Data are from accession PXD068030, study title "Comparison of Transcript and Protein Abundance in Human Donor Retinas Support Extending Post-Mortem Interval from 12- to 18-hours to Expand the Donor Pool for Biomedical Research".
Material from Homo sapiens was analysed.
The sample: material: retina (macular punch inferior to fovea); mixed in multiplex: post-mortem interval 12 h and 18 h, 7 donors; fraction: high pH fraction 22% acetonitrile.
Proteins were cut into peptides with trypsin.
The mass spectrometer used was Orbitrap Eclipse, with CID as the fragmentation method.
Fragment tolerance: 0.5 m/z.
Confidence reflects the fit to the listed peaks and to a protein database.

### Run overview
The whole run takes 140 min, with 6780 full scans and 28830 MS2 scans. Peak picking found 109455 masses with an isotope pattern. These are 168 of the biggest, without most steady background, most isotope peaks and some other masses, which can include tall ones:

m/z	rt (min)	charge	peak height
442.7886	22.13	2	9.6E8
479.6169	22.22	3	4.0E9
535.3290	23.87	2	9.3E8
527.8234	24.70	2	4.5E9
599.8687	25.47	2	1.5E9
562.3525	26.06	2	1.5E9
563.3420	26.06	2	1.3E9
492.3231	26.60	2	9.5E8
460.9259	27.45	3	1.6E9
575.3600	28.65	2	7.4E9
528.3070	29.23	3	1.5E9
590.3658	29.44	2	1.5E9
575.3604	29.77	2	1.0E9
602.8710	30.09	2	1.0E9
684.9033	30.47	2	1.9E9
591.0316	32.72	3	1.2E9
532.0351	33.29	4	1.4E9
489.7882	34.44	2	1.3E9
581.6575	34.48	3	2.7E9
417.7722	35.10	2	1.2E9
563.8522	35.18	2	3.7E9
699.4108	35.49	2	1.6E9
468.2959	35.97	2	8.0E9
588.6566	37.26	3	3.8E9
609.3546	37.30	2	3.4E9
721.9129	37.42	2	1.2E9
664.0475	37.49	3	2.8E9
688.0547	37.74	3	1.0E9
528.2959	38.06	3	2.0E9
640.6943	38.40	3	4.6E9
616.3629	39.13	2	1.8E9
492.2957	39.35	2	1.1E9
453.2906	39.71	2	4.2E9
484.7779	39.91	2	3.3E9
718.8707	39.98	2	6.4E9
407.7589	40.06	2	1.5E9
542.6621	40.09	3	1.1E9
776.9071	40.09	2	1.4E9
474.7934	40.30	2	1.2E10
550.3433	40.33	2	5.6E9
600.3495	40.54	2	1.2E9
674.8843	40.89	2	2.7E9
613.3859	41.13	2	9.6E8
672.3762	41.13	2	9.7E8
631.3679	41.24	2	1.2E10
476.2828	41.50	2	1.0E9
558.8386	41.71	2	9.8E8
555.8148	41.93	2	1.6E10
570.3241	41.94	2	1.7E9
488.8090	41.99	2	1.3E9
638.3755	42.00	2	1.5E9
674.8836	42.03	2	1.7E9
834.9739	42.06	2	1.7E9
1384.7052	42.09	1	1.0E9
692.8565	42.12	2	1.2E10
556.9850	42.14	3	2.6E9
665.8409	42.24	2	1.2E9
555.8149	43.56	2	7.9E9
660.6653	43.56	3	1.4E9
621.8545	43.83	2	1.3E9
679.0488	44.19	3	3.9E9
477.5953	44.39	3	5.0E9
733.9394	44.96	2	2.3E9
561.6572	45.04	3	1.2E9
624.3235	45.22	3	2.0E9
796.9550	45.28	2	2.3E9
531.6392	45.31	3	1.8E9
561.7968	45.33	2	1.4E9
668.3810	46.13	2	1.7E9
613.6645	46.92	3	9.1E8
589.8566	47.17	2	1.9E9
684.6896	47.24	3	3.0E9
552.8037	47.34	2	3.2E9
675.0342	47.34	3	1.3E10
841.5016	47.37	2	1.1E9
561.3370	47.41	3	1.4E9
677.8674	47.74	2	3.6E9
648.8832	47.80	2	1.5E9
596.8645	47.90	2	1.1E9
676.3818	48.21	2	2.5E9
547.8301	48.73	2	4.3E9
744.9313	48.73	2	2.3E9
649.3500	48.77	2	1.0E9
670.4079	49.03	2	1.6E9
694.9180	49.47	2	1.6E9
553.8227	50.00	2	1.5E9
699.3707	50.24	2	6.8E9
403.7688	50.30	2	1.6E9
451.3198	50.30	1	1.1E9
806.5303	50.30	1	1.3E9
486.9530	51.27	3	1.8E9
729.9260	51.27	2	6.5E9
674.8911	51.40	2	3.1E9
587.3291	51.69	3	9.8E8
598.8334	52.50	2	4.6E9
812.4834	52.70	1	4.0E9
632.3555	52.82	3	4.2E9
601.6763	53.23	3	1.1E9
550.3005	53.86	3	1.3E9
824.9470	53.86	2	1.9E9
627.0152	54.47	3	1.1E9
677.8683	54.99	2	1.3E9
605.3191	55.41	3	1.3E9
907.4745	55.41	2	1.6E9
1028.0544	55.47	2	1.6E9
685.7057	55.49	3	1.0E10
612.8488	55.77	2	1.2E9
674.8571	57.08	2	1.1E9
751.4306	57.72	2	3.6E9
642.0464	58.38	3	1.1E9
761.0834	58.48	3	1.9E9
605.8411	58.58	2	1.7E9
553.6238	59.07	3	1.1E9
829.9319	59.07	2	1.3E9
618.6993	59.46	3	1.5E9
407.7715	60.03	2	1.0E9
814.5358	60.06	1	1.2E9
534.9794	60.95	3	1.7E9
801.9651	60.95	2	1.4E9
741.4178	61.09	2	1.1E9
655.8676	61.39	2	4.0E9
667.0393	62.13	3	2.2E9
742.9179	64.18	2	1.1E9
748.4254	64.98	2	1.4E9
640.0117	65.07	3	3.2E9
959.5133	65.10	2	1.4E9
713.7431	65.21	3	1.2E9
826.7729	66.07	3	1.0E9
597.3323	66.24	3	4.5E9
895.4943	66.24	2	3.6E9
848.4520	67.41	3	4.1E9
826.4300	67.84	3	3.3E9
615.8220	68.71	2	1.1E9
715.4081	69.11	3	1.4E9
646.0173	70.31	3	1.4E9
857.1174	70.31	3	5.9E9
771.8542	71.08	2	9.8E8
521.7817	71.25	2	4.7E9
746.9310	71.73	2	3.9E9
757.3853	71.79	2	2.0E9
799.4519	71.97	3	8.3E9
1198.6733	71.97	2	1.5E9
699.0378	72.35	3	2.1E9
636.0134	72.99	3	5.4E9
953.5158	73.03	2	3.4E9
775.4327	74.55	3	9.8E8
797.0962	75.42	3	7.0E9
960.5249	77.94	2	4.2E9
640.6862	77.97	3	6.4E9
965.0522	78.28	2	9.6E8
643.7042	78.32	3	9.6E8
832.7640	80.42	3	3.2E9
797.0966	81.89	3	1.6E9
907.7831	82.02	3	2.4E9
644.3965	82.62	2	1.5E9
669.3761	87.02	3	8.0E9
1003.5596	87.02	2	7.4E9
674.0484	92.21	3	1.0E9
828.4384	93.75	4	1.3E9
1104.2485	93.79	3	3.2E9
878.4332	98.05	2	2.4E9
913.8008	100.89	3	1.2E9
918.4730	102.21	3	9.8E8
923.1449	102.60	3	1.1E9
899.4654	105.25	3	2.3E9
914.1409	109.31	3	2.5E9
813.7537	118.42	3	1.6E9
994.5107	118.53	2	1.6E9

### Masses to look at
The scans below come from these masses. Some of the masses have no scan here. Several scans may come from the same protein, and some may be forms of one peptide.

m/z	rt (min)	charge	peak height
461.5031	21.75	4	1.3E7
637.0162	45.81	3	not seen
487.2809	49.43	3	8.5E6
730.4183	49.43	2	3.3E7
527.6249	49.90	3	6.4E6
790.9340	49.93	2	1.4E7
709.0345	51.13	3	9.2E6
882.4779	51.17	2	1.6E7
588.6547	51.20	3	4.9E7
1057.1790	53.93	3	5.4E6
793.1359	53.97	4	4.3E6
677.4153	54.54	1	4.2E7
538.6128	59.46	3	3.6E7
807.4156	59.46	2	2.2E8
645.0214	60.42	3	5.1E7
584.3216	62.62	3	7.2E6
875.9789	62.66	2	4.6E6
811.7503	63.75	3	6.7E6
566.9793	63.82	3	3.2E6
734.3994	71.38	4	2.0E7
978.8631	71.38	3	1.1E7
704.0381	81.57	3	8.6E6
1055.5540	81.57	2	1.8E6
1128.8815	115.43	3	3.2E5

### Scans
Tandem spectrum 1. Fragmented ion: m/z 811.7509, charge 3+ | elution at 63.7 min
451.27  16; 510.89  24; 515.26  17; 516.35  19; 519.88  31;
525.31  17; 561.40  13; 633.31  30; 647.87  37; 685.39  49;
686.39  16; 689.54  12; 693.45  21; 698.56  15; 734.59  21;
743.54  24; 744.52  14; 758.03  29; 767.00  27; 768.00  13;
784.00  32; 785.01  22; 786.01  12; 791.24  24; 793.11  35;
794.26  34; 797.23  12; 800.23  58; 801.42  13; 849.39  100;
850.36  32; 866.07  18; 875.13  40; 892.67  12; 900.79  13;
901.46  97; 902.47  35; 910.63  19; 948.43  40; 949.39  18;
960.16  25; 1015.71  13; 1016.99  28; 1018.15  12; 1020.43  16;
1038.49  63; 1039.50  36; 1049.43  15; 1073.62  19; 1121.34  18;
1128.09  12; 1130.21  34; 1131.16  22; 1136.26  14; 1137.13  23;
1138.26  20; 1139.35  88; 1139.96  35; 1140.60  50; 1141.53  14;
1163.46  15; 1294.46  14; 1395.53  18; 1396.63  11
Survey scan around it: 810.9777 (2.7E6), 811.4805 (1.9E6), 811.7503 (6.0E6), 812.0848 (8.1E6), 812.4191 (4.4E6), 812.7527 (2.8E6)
Peptide call: (+304.21)-VNDTDVTNMTHTDAVNLLR
Chance of being right: 99%
Also possible: -
Source protein: Tyrosine-protein phosphatase non-receptor type 13 (PTPN13, Q12923)
Annotation: 451.27 (y8^2); 510.89 (y9-H2O^2); 515.26 (y4); 519.88 (y9^2); 561.40 (y10-H2O^2 or y15-H2O^3); 633.31 (b3); 647.87 (b9^2); 685.39 (y6); 686.39 (y6 13C); 689.54 (b10-H2O^2); 698.56 (b10^2); 743.54 (y13^2); 758.03 (b11-H2O^2); 767.00 (b11^2); 793.11 (y14^2); 800.23 (y7); 801.42 (y7 13C); 849.39 (b5); 866.07 (b13-H2O^2); 875.13 (b13^2); 900.79 (y16^2); 901.46 (y8); 902.47 (y8 13C); 910.63 (b14^2); 948.43 (b6); 949.39 (b6 13C); 960.16 (b15^2); 1015.71 (y18^2); 1016.99 (b16^2); 1038.49 (y9); 1039.50 (y9 13C); 1049.43 (b7); 1073.62 (b17^2); 1130.21 (b18^2); 1163.46 (b8); 1294.46 (b9); 1395.53 (b10); 1396.63 (b10 13C)

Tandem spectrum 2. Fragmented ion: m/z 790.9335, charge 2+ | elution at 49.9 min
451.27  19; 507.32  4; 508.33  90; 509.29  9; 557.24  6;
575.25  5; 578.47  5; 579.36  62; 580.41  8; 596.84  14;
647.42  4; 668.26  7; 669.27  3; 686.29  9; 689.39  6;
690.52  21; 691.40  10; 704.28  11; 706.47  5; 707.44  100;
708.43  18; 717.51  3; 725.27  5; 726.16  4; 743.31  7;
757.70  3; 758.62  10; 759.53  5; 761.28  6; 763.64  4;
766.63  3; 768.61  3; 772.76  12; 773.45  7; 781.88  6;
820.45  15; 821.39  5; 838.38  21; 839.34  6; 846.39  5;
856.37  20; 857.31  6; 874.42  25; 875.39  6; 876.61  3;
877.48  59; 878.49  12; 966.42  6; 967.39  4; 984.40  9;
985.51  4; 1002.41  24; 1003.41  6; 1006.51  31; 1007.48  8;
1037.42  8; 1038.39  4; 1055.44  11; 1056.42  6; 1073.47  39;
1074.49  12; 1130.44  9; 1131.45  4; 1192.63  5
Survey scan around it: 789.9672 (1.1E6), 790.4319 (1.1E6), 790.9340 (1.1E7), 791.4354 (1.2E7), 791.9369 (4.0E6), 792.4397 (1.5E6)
Peptide call: LSSTWEGIQAGK(+304.21)
Chance of being right: 99%
Also possible: -
Source protein: Transaldolase (TALDO1, P37837)
Annotation: 451.27 (y1); 508.33 (y2); 509.29 (y2 13C); 557.24 (b5-H2O); 575.25 (b5); 579.36 (y3); 580.41 (y3 13C); 596.84 (y8^2); 647.42 (y9^2); 686.29 (b6-H2O); 689.39 (y4-H2O); 704.28 (b6); 707.44 (y4); 708.43 (y4 13C); 743.31 (b7-H2O); 761.28 (b7); 781.88 (prec-H2O^2); 820.45 (y5); 821.39 (y5 13C); 846.39 (a8); 856.37 (b8-H2O); 857.31 (b8-H2O 13C); 874.42 (b8); 875.39 (b8 13C); 877.48 (y6); 878.49 (y6 13C); 984.40 (b9-H2O); 1002.41 (b9); 1003.41 (b9 13C); 1006.51 (y7); 1007.48 (y7 13C); 1055.44 (b10-H2O); 1073.47 (b10); 1074.49 (b10 13C); 1130.44 (b11); 1131.45 (b11 13C); 1192.63 (y8)

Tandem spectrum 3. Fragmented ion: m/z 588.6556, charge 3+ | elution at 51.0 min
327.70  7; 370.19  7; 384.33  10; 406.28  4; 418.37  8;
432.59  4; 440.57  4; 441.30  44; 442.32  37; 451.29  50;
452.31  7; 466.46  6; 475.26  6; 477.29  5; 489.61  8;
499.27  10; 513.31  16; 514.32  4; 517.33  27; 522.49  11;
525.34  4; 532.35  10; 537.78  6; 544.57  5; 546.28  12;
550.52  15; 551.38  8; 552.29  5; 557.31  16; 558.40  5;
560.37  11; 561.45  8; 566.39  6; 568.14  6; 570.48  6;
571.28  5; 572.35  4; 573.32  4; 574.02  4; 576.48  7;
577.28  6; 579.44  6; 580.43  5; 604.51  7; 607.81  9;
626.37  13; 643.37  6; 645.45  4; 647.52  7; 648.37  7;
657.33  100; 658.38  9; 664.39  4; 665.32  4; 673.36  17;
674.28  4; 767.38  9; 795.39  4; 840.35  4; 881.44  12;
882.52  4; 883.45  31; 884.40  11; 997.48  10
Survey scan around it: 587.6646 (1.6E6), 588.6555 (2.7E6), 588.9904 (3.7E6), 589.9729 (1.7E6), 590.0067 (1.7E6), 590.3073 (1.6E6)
Peptide call: (+304.21)-HDPLNPLC(+57.02)PGAIR
Chance of being right: 99%
Also possible: -
Source protein: Galactose-1-phosphate uridylyltransferase (GALT, P07902)
Annotation: 384.33 (b4^2); 441.30 (b5^2); 499.27 (y9^2); 513.31 (y5); 514.32 (y5 13C); 546.28 (b7^2); 557.31 (b2); 558.40 (b2 13C); 604.51 (y11^2); 626.37 (a3 or b8^2); 673.36 (y6); 674.28 (y6 13C); 767.38 (b4); 795.39 (b12^2); 881.44 (b5); 882.52 (b5 13C); 883.45 (y8); 884.40 (y8 13C); 997.48 (y9)

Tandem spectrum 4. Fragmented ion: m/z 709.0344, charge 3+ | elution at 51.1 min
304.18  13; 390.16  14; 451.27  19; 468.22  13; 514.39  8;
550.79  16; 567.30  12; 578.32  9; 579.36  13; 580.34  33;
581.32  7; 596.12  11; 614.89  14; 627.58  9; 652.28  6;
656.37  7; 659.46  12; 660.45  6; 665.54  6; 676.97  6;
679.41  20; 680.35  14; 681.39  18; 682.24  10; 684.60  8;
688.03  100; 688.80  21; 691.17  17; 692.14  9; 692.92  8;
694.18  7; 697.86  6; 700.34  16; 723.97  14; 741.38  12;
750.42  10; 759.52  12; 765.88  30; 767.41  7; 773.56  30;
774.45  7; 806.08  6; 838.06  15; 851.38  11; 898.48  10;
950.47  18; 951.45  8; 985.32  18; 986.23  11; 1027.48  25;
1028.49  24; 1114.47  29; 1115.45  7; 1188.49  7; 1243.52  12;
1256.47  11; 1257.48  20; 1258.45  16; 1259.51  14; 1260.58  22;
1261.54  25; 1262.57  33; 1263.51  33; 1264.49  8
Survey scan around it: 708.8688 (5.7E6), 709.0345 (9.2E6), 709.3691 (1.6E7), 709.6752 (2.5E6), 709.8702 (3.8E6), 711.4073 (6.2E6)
Peptide call: (+304.21)-WLHN(+0.98)EDQM(+15.99)AVEK(+304.21)
Chance of being right: 90%
Also possible: -
Source protein: Transaldolase (TALDO1, P37837)
Annotation: 451.27 (y1); 550.79 (b6^2); 580.34 (y2); 581.32 (y2 13C); 614.89 (b7^2); 679.41 (y3); 688.03 (b8^2); 723.97 (b9^2); 741.38 (b3); 750.42 (y4); 773.56 (b10^2); 838.06 (b11^2); 985.32 (b5); 986.23 (b5 13C)

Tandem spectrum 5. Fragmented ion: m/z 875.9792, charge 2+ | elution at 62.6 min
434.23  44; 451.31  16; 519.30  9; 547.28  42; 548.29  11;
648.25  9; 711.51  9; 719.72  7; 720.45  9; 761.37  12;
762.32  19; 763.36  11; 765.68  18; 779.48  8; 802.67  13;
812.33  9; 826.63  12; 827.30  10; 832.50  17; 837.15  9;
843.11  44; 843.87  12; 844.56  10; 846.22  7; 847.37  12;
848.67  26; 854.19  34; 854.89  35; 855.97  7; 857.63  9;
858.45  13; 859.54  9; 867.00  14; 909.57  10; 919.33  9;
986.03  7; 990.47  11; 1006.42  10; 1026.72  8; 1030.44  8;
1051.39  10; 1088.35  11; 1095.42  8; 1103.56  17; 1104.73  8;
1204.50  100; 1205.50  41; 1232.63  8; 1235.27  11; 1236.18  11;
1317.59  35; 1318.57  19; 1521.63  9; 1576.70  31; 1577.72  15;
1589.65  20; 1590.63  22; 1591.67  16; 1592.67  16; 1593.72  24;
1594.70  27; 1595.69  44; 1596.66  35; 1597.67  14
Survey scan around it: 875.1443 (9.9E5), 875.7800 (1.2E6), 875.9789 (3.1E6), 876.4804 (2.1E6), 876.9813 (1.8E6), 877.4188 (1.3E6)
Peptide call: (+304.21)-ELPTSSAISSALDR
Chance of being right: 99%
Also possible: -
Source protein: Tyrosine-protein phosphatase non-receptor type 13 (PTPN13, Q12923)
Annotation: 434.23 (b1); 519.30 (a2); 547.28 (b2); 548.29 (b2 13C); 648.25 (y6); 761.37 (y7); 832.50 (b5 or y8); 867.00 (prec-H2O^2); 919.33 (y9 or b6); 990.47 (b7); 1006.42 (y10); 1103.56 (b8); 1104.73 (b8 13C); 1204.50 (y12); 1205.50 (y12 13C); 1317.59 (y13); 1318.57 (y13 13C); 1576.70 (b13); 1577.72 (b13 13C)

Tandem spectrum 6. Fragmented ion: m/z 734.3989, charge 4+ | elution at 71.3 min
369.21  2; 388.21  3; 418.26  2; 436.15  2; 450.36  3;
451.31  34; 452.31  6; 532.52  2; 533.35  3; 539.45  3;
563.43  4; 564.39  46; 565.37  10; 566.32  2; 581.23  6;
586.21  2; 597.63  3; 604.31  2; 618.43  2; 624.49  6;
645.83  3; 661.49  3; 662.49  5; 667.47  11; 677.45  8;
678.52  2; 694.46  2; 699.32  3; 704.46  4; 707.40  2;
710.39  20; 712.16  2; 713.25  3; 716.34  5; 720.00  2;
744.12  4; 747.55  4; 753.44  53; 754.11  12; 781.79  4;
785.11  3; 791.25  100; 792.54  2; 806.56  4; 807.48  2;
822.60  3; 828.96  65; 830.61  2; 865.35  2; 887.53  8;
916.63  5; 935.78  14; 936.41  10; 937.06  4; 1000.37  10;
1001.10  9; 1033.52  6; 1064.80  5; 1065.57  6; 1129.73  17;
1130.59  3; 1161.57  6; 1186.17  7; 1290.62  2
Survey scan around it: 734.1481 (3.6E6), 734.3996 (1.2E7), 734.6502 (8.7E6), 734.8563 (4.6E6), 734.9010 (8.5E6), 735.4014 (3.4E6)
Peptide call: (+304.21)-FAALDNEEEDK(+304.21)EEEIIK(+304.21)
Chance of being right: 99%
Also possible: -
Source protein: ATP-binding cassette sub-family F member 1 (ABCF1, Q8NE71)
Annotation: 451.31 (y1); 564.39 (y2); 565.37 (y2 13C); 662.49 (b9^2); 677.45 (y3); 678.52 (y3 13C); 707.40 (b4); 935.78 (y10^2 or b11^2); 936.41 (b6); 1000.37 (y11^2 or b12^2); 1065.57 (b7); 1129.73 (b14^2); 1186.17 (b15^2)

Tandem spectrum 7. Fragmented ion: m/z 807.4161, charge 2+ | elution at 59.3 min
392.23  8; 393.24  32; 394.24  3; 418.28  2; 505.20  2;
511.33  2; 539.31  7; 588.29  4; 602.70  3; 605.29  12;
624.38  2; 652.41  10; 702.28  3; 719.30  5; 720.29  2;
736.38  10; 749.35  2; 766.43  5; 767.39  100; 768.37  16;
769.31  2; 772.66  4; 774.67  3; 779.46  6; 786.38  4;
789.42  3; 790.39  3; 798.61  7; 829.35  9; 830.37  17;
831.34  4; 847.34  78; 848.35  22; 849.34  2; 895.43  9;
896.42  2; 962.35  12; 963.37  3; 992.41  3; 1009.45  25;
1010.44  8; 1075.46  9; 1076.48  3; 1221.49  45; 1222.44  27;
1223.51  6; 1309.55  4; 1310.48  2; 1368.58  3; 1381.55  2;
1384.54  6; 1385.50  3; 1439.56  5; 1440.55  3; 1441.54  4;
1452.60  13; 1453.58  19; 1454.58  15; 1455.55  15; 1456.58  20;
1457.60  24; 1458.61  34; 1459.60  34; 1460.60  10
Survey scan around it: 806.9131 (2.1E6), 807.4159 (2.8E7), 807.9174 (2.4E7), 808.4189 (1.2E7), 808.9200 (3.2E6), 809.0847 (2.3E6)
Peptide call: (+304.21)-SFLDQNPDFAR
Chance of being right: 99%
Also possible: -
Source protein: Rod cGMP-specific 3',5'-cyclic phosphodiesterase subunit beta (PDE6B, P35913)
Annotation: 392.23 (b1); 393.24 (y3); 394.24 (y3 13C); 511.33 (a2); 539.31 (b2); 588.29 (y5-NH3); 605.29 (y5); 624.38 (a3); 652.41 (b3); 702.28 (y6-NH3); 719.30 (y6); 720.29 (y6 13C); 749.35 (b4-H2O); 767.39 (b4); 768.37 (b4 13C); 829.35 (y7-H2O); 830.37 (y7-NH3); 831.34 (y7-NH3 13C); 847.34 (y7); 848.35 (y7 13C); 895.43 (b5); 896.42 (b5 13C); 962.35 (y8); 963.37 (y8 13C); 992.41 (b6-NH3); 1009.45 (b6); 1010.44 (b6 13C); 1075.46 (y9); 1076.48 (y9 13C); 1221.49 (b8); 1368.58 (b9); 1439.56 (b10); 1440.55 (b10 13C)

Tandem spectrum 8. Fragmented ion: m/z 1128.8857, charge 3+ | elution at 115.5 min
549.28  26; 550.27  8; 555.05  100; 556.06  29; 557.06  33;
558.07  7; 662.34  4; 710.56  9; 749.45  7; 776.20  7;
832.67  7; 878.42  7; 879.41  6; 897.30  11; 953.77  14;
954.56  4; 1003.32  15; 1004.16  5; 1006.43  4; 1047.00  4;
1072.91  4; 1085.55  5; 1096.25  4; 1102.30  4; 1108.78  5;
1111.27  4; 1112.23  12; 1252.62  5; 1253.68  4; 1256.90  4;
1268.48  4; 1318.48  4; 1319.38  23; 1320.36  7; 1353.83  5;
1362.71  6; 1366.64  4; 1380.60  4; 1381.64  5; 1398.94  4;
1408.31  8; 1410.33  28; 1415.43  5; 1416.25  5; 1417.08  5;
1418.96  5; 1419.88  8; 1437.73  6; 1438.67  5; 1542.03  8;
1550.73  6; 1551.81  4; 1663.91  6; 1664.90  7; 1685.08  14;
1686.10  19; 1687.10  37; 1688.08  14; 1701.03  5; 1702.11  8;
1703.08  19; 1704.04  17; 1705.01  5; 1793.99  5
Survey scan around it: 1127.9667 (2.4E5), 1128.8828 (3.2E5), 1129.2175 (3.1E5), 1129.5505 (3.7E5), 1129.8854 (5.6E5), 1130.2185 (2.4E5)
Peptide call: (+304.21)-DLC(+57.02)QVEESTALLELVQDMQESINMER
Chance of being right: 90%
Also possible: -
Source protein: Rod cGMP-specific 3',5'-cyclic phosphodiesterase subunit beta (PDE6B, P35913)
Annotation: 549.28 (y4); 550.27 (y4 13C); 662.34 (y5); 749.45 (y6); 878.42 (y7); 897.30 (b13^2); 953.77 (b14^2); 1003.32 (b15^2); 1006.43 (y8); 1252.62 (y10); 1253.68 (y10 13C); 1366.64 (b9); 1380.60 (y11); 1418.96 (b22^2); 1437.73 (b10); 1438.67 (b10 13C); 1550.73 (b11); 1551.81 (b11 13C); 1663.91 (b12); 1664.90 (b12 13C)

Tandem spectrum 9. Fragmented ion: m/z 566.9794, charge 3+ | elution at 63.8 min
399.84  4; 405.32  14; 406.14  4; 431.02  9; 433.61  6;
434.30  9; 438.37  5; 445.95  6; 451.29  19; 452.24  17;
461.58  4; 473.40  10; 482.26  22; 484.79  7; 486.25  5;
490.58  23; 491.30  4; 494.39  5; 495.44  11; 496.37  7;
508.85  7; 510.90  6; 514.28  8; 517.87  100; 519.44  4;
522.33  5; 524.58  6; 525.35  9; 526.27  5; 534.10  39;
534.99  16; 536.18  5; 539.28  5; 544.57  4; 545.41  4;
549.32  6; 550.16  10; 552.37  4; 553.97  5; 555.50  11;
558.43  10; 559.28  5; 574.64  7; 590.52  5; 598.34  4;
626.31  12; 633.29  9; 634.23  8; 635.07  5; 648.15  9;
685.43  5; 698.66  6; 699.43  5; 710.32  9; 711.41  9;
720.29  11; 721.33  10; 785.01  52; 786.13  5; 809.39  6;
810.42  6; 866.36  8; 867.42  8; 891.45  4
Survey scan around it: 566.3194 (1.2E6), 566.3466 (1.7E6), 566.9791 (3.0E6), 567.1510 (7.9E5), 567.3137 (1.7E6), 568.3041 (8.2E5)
Peptide call: (+304.21)-EYIVGLSVETER
Chance of being right: 90%
Also possible: -
Source protein: Coatomer subunit alpha (COPA, P53621)
Annotation: 405.32 (y3 or b4^2); 434.30 (b1); 490.58 (b6^2); 495.44 (y9^2); 534.10 (y4 or b7^2); 633.29 (y5); 648.15 (b9^2); 710.32 (b3); 720.29 (y6); 809.39 (b4); 866.36 (b5)

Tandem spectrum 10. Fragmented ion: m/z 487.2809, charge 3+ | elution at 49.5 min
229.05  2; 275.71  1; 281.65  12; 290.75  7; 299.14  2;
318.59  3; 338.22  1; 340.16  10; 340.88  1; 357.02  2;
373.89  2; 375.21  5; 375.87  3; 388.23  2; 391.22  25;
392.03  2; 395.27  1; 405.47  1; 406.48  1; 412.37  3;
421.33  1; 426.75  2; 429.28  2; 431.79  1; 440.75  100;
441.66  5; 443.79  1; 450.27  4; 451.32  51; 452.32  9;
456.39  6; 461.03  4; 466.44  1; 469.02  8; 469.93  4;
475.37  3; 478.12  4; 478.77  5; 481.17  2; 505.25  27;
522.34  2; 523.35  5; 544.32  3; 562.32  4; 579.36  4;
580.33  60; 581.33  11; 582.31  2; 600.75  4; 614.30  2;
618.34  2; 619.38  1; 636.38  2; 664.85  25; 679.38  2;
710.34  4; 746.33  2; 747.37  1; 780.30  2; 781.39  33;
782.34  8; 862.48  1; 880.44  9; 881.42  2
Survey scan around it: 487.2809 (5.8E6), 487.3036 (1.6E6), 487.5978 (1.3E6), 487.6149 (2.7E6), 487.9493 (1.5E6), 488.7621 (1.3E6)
Peptide call: (+304.21)-FEEAVEK(+304.21)
Chance of being right: 99%
Also possible: -
Source protein: Coatomer subunit alpha (COPA, P53621)
Annotation: 290.75 (y2^2); 340.16 (y3^2); 375.87 (y4^2); 391.22 (b4^2); 440.75 (b5^2 or y5^2); 451.32 (y1); 505.25 (b6^2 or y6^2); 562.32 (y2-H2O); 580.33 (y2); 710.34 (b3); 781.39 (b4); 782.34 (b4 13C); 880.44 (b5); 881.42 (b5 13C)

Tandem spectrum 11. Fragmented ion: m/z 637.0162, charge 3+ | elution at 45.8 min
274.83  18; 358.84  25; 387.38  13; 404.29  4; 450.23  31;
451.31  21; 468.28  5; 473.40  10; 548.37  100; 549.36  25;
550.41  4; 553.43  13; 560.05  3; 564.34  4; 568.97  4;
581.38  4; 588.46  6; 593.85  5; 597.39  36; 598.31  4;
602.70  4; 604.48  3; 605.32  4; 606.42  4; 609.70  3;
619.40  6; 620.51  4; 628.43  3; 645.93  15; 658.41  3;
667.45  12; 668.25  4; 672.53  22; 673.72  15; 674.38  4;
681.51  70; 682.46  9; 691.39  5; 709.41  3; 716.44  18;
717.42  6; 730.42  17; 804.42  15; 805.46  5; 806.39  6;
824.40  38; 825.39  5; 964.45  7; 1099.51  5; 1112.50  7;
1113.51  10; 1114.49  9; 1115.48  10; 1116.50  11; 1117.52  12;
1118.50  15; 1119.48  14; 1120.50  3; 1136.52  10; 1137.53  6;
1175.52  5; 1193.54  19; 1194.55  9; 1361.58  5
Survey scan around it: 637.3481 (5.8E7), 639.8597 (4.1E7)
Peptide call: (+304.21)-VGTEIC(+57.02)N(+0.98)GGPAPK(+304.21)
Chance of being right: 95%
Also possible: -
Source protein: Rod cGMP-specific 3',5'-cyclic phosphodiesterase subunit beta (PDE6B, P35913)
Annotation: 274.83 (y2^2); 358.84 (y4^2); 387.38 (y5^2); 404.29 (b1); 451.31 (y1); 473.40 (y7^2); 548.37 (y2); 549.36 (y2 13C); 553.43 (y8^2); 568.97 (b8^2); 588.46 (b9-H2O^2); 597.39 (b9^2); 619.40 (y3); 645.93 (b10^2); 672.53 (b11-H2O^2); 681.51 (b11^2); 691.39 (b4); 716.44 (y4); 717.42 (y4 13C); 804.42 (b5); 805.46 (b5 13C); 964.45 (b6); 1118.50 (b8-H2O); 1136.52 (b8); 1137.53 (b8 13C); 1175.52 (b9-H2O); 1193.54 (b9); 1194.55 (b9 13C); 1361.58 (b11)

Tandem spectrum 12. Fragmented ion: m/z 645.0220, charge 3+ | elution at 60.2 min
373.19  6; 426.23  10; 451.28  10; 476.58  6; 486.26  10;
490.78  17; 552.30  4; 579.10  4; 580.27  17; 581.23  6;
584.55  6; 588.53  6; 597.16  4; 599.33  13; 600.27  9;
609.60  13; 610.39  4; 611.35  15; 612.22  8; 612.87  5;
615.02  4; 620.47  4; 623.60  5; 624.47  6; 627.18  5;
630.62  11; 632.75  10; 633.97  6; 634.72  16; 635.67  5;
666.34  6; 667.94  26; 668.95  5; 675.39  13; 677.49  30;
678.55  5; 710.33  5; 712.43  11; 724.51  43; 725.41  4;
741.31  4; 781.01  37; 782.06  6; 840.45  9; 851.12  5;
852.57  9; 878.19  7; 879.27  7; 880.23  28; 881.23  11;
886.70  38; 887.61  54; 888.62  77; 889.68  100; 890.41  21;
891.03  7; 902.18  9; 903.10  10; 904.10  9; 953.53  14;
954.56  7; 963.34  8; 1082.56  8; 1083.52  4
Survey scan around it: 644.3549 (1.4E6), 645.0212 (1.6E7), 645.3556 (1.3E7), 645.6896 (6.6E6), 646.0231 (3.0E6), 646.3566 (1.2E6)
Peptide call: (+304.21)-C(+57.02)DRDEIQLILPTR
Chance of being right: 99%
Also possible: -
Source protein: Rod cGMP-specific 3',5'-cyclic phosphodiesterase subunit beta (PDE6B, P35913)
Annotation: 373.19 (y3); 426.23 (b4^2); 486.26 (y4); 490.78 (b5^2); 552.30 (a2); 580.27 (b2); 581.23 (b2 13C); 599.33 (y5 or y10^2); 611.35 (b7^2); 667.94 (b8^2); 677.49 (y11^2); 712.43 (y6); 724.51 (b9^2); 781.01 (b10^2); 840.45 (y7); 880.23 (b12^2); 953.53 (y8); 954.56 (y8 13C); 963.34 (b5-NH3); 1082.56 (y9); 1083.52 (y9 13C)

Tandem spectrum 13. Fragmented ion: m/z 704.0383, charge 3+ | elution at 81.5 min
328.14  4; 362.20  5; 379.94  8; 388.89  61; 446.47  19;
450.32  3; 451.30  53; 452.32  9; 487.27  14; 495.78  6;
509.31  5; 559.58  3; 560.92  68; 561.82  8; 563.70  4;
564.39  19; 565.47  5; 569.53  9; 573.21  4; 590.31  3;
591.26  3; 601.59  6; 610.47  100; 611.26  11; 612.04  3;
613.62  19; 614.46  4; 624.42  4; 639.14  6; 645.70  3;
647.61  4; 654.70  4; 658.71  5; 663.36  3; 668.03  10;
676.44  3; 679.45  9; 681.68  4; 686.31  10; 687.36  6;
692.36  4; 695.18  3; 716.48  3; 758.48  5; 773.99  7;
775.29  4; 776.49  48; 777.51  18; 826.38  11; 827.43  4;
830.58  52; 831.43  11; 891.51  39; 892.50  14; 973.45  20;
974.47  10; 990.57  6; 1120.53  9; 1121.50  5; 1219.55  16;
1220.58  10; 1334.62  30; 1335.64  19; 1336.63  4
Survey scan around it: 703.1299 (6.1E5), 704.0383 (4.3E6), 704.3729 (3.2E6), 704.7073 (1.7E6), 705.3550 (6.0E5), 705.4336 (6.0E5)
Peptide call: (+304.21)-DNEYFFVDPDLK(+304.21)
Chance of being right: 99%
Also possible: -
Source protein: Tyrosine-protein phosphatase non-receptor type 13 (PTPN13, Q12923)
Annotation: 388.89 (y4^2); 446.47 (y5^2); 451.30 (y1); 452.32 (y1 13C); 495.78 (y6^2); 560.92 (b6^2); 564.39 (y2); 565.47 (y2 13C); 569.53 (y7^2); 610.47 (b7^2); 663.36 (b3); 668.03 (b8^2); 679.45 (y3); 716.48 (b9^2); 758.48 (y4-H2O); 773.99 (b10^2); 776.49 (y4); 777.51 (y4 13C); 826.38 (b4); 827.43 (b4 13C); 830.58 (b11^2); 891.51 (y5); 892.50 (y5 13C); 973.45 (b5); 974.47 (b5 13C); 990.57 (y6); 1120.53 (b6); 1121.50 (b6 13C); 1219.55 (b7); 1220.58 (b7 13C); 1334.62 (b8); 1335.64 (b8 13C)

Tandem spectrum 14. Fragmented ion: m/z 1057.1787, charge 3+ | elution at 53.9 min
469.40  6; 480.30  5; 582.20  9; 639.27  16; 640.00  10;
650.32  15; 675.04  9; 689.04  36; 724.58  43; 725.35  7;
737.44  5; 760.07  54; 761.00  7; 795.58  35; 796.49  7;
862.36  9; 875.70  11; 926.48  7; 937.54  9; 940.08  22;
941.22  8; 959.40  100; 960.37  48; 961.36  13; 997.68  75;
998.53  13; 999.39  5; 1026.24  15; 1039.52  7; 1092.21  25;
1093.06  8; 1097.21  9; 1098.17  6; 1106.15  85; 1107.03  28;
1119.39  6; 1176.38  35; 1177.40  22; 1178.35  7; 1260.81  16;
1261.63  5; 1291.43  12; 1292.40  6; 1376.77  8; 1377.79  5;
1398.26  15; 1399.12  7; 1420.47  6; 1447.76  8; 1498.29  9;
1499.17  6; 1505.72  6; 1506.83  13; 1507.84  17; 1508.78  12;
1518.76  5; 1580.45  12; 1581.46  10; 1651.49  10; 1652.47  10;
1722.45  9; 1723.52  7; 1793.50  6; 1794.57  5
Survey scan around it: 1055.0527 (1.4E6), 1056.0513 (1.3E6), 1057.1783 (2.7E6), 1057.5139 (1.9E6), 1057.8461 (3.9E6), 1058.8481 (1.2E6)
Peptide call: (+304.21)-K(+304.21)LSPENVAAAC(+57.02)EDGC(+57.02)PPDC(+57.02)DSLR
Chance of being right: 99%
Also possible: -
Source protein: Rod cGMP-specific 3',5'-cyclic phosphodiesterase subunit beta (PDE6B, P35913)
Annotation: 469.40 (b3^2); 480.30 (y8^2); 582.20 (b5^2); 639.27 (b6^2); 650.32 (y5); 689.04 (b7^2); 724.58 (b8^2); 737.44 (b1); 760.07 (b9^2); 795.58 (b10^2); 862.36 (y7); 875.70 (b11^2); 937.54 (b3); 940.08 (b12^2); 959.40 (y8); 960.37 (y8 13C); 997.68 (b13^2); 1026.24 (b14^2); 1097.21 (b15-H2O^2); 1106.15 (b15^2); 1119.39 (y9); 1176.38 (y10); 1177.40 (y10 13C); 1260.81 (b18^2); 1291.43 (y11); 1292.40 (y11 13C); 1376.77 (b7); 1377.79 (b7 13C); 1398.26 (b20^2); 1420.47 (y12); 1447.76 (b8); 1498.29 (b22^2); 1518.76 (b9); 1580.45 (y13); 1581.46 (y13 13C); 1651.49 (y14); 1652.47 (y14 13C); 1722.45 (y15); 1723.52 (y15 13C); 1793.50 (y16); 1794.57 (y16 13C)

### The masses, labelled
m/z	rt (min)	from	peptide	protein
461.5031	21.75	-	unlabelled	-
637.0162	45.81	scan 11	(+304.21)-VGTEIC(+57.02)N(+0.98)GGPAPK(+304.21)	PDE6B
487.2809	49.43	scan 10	(+304.21)-FEEAVEK(+304.21)	COPA
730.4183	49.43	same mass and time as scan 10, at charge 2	(+304.21)-FEEAVEK(+304.21)	COPA
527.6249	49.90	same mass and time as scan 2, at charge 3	LSSTWEGIQAGK(+304.21)	TALDO1
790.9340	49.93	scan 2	LSSTWEGIQAGK(+304.21)	TALDO1
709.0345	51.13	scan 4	(+304.21)-WLHN(+0.98)EDQM(+15.99)AVEK(+304.21)	TALDO1
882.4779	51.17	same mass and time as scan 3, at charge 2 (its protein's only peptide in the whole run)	(+304.21)-HDPLNPLC(+57.02)PGAIR	GALT (rests on one peptide)
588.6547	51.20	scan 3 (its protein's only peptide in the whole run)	(+304.21)-HDPLNPLC(+57.02)PGAIR	GALT (rests on one peptide)
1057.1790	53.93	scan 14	(+304.21)-K(+304.21)LSPENVAAAC(+57.02)EDGC(+57.02)PPDC(+57.02)DSLR	PDE6B
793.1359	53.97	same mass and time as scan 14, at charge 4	(+304.21)-K(+304.21)LSPENVAAAC(+57.02)EDGC(+57.02)PPDC(+57.02)DSLR	PDE6B
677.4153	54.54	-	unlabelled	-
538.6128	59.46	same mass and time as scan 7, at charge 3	(+304.21)-SFLDQNPDFAR	PDE6B
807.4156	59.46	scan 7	(+304.21)-SFLDQNPDFAR	PDE6B
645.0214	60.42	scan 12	(+304.21)-C(+57.02)DRDEIQLILPTR	PDE6B
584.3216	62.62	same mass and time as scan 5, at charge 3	(+304.21)-ELPTSSAISSALDR	PTPN13
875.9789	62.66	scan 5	(+304.21)-ELPTSSAISSALDR	PTPN13
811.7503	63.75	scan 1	(+304.21)-VNDTDVTNMTHTDAVNLLR	PTPN13
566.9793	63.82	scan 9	(+304.21)-EYIVGLSVETER	COPA
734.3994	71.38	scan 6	(+304.21)-FAALDNEEEDK(+304.21)EEEIIK(+304.21)	ABCF1
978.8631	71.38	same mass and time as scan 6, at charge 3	(+304.21)-FAALDNEEEDK(+304.21)EEEIIK(+304.21)	ABCF1
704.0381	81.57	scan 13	(+304.21)-DNEYFFVDPDLK(+304.21)	PTPN13
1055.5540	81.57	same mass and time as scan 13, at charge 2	(+304.21)-DNEYFFVDPDLK(+304.21)	PTPN13
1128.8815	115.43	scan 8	(+304.21)-DLC(+57.02)QVEESTALLELVQDMQESINMER	PDE6B

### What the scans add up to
- Scans 1, 5 and 13: 3 peptides of Tyrosine-protein phosphatase non-receptor type 13 (PTPN13, Q12923). These scans cover residues 367-380, 620-631 and 1837-1855 of its 2485 residues.
- Scans 2 and 4: 2 peptides of Transaldolase (TALDO1, P37837). These scans cover residues 143-154 and 296-307 of its 337 residues.
- Scans 7, 8, 11, 12 and 14: 5 peptides of Rod cGMP-specific 3',5'-cyclic phosphodiesterase subunit beta (PDE6B, P35913). These scans cover residues 10-20, 26-74, 458-470 and 835-847 of its 854 residues.
- Scans 9 and 10: 2 peptides of Coatomer subunit alpha (COPA, P53621). These scans cover residues 1022-1028 and 1059-1070 of its 1224 residues.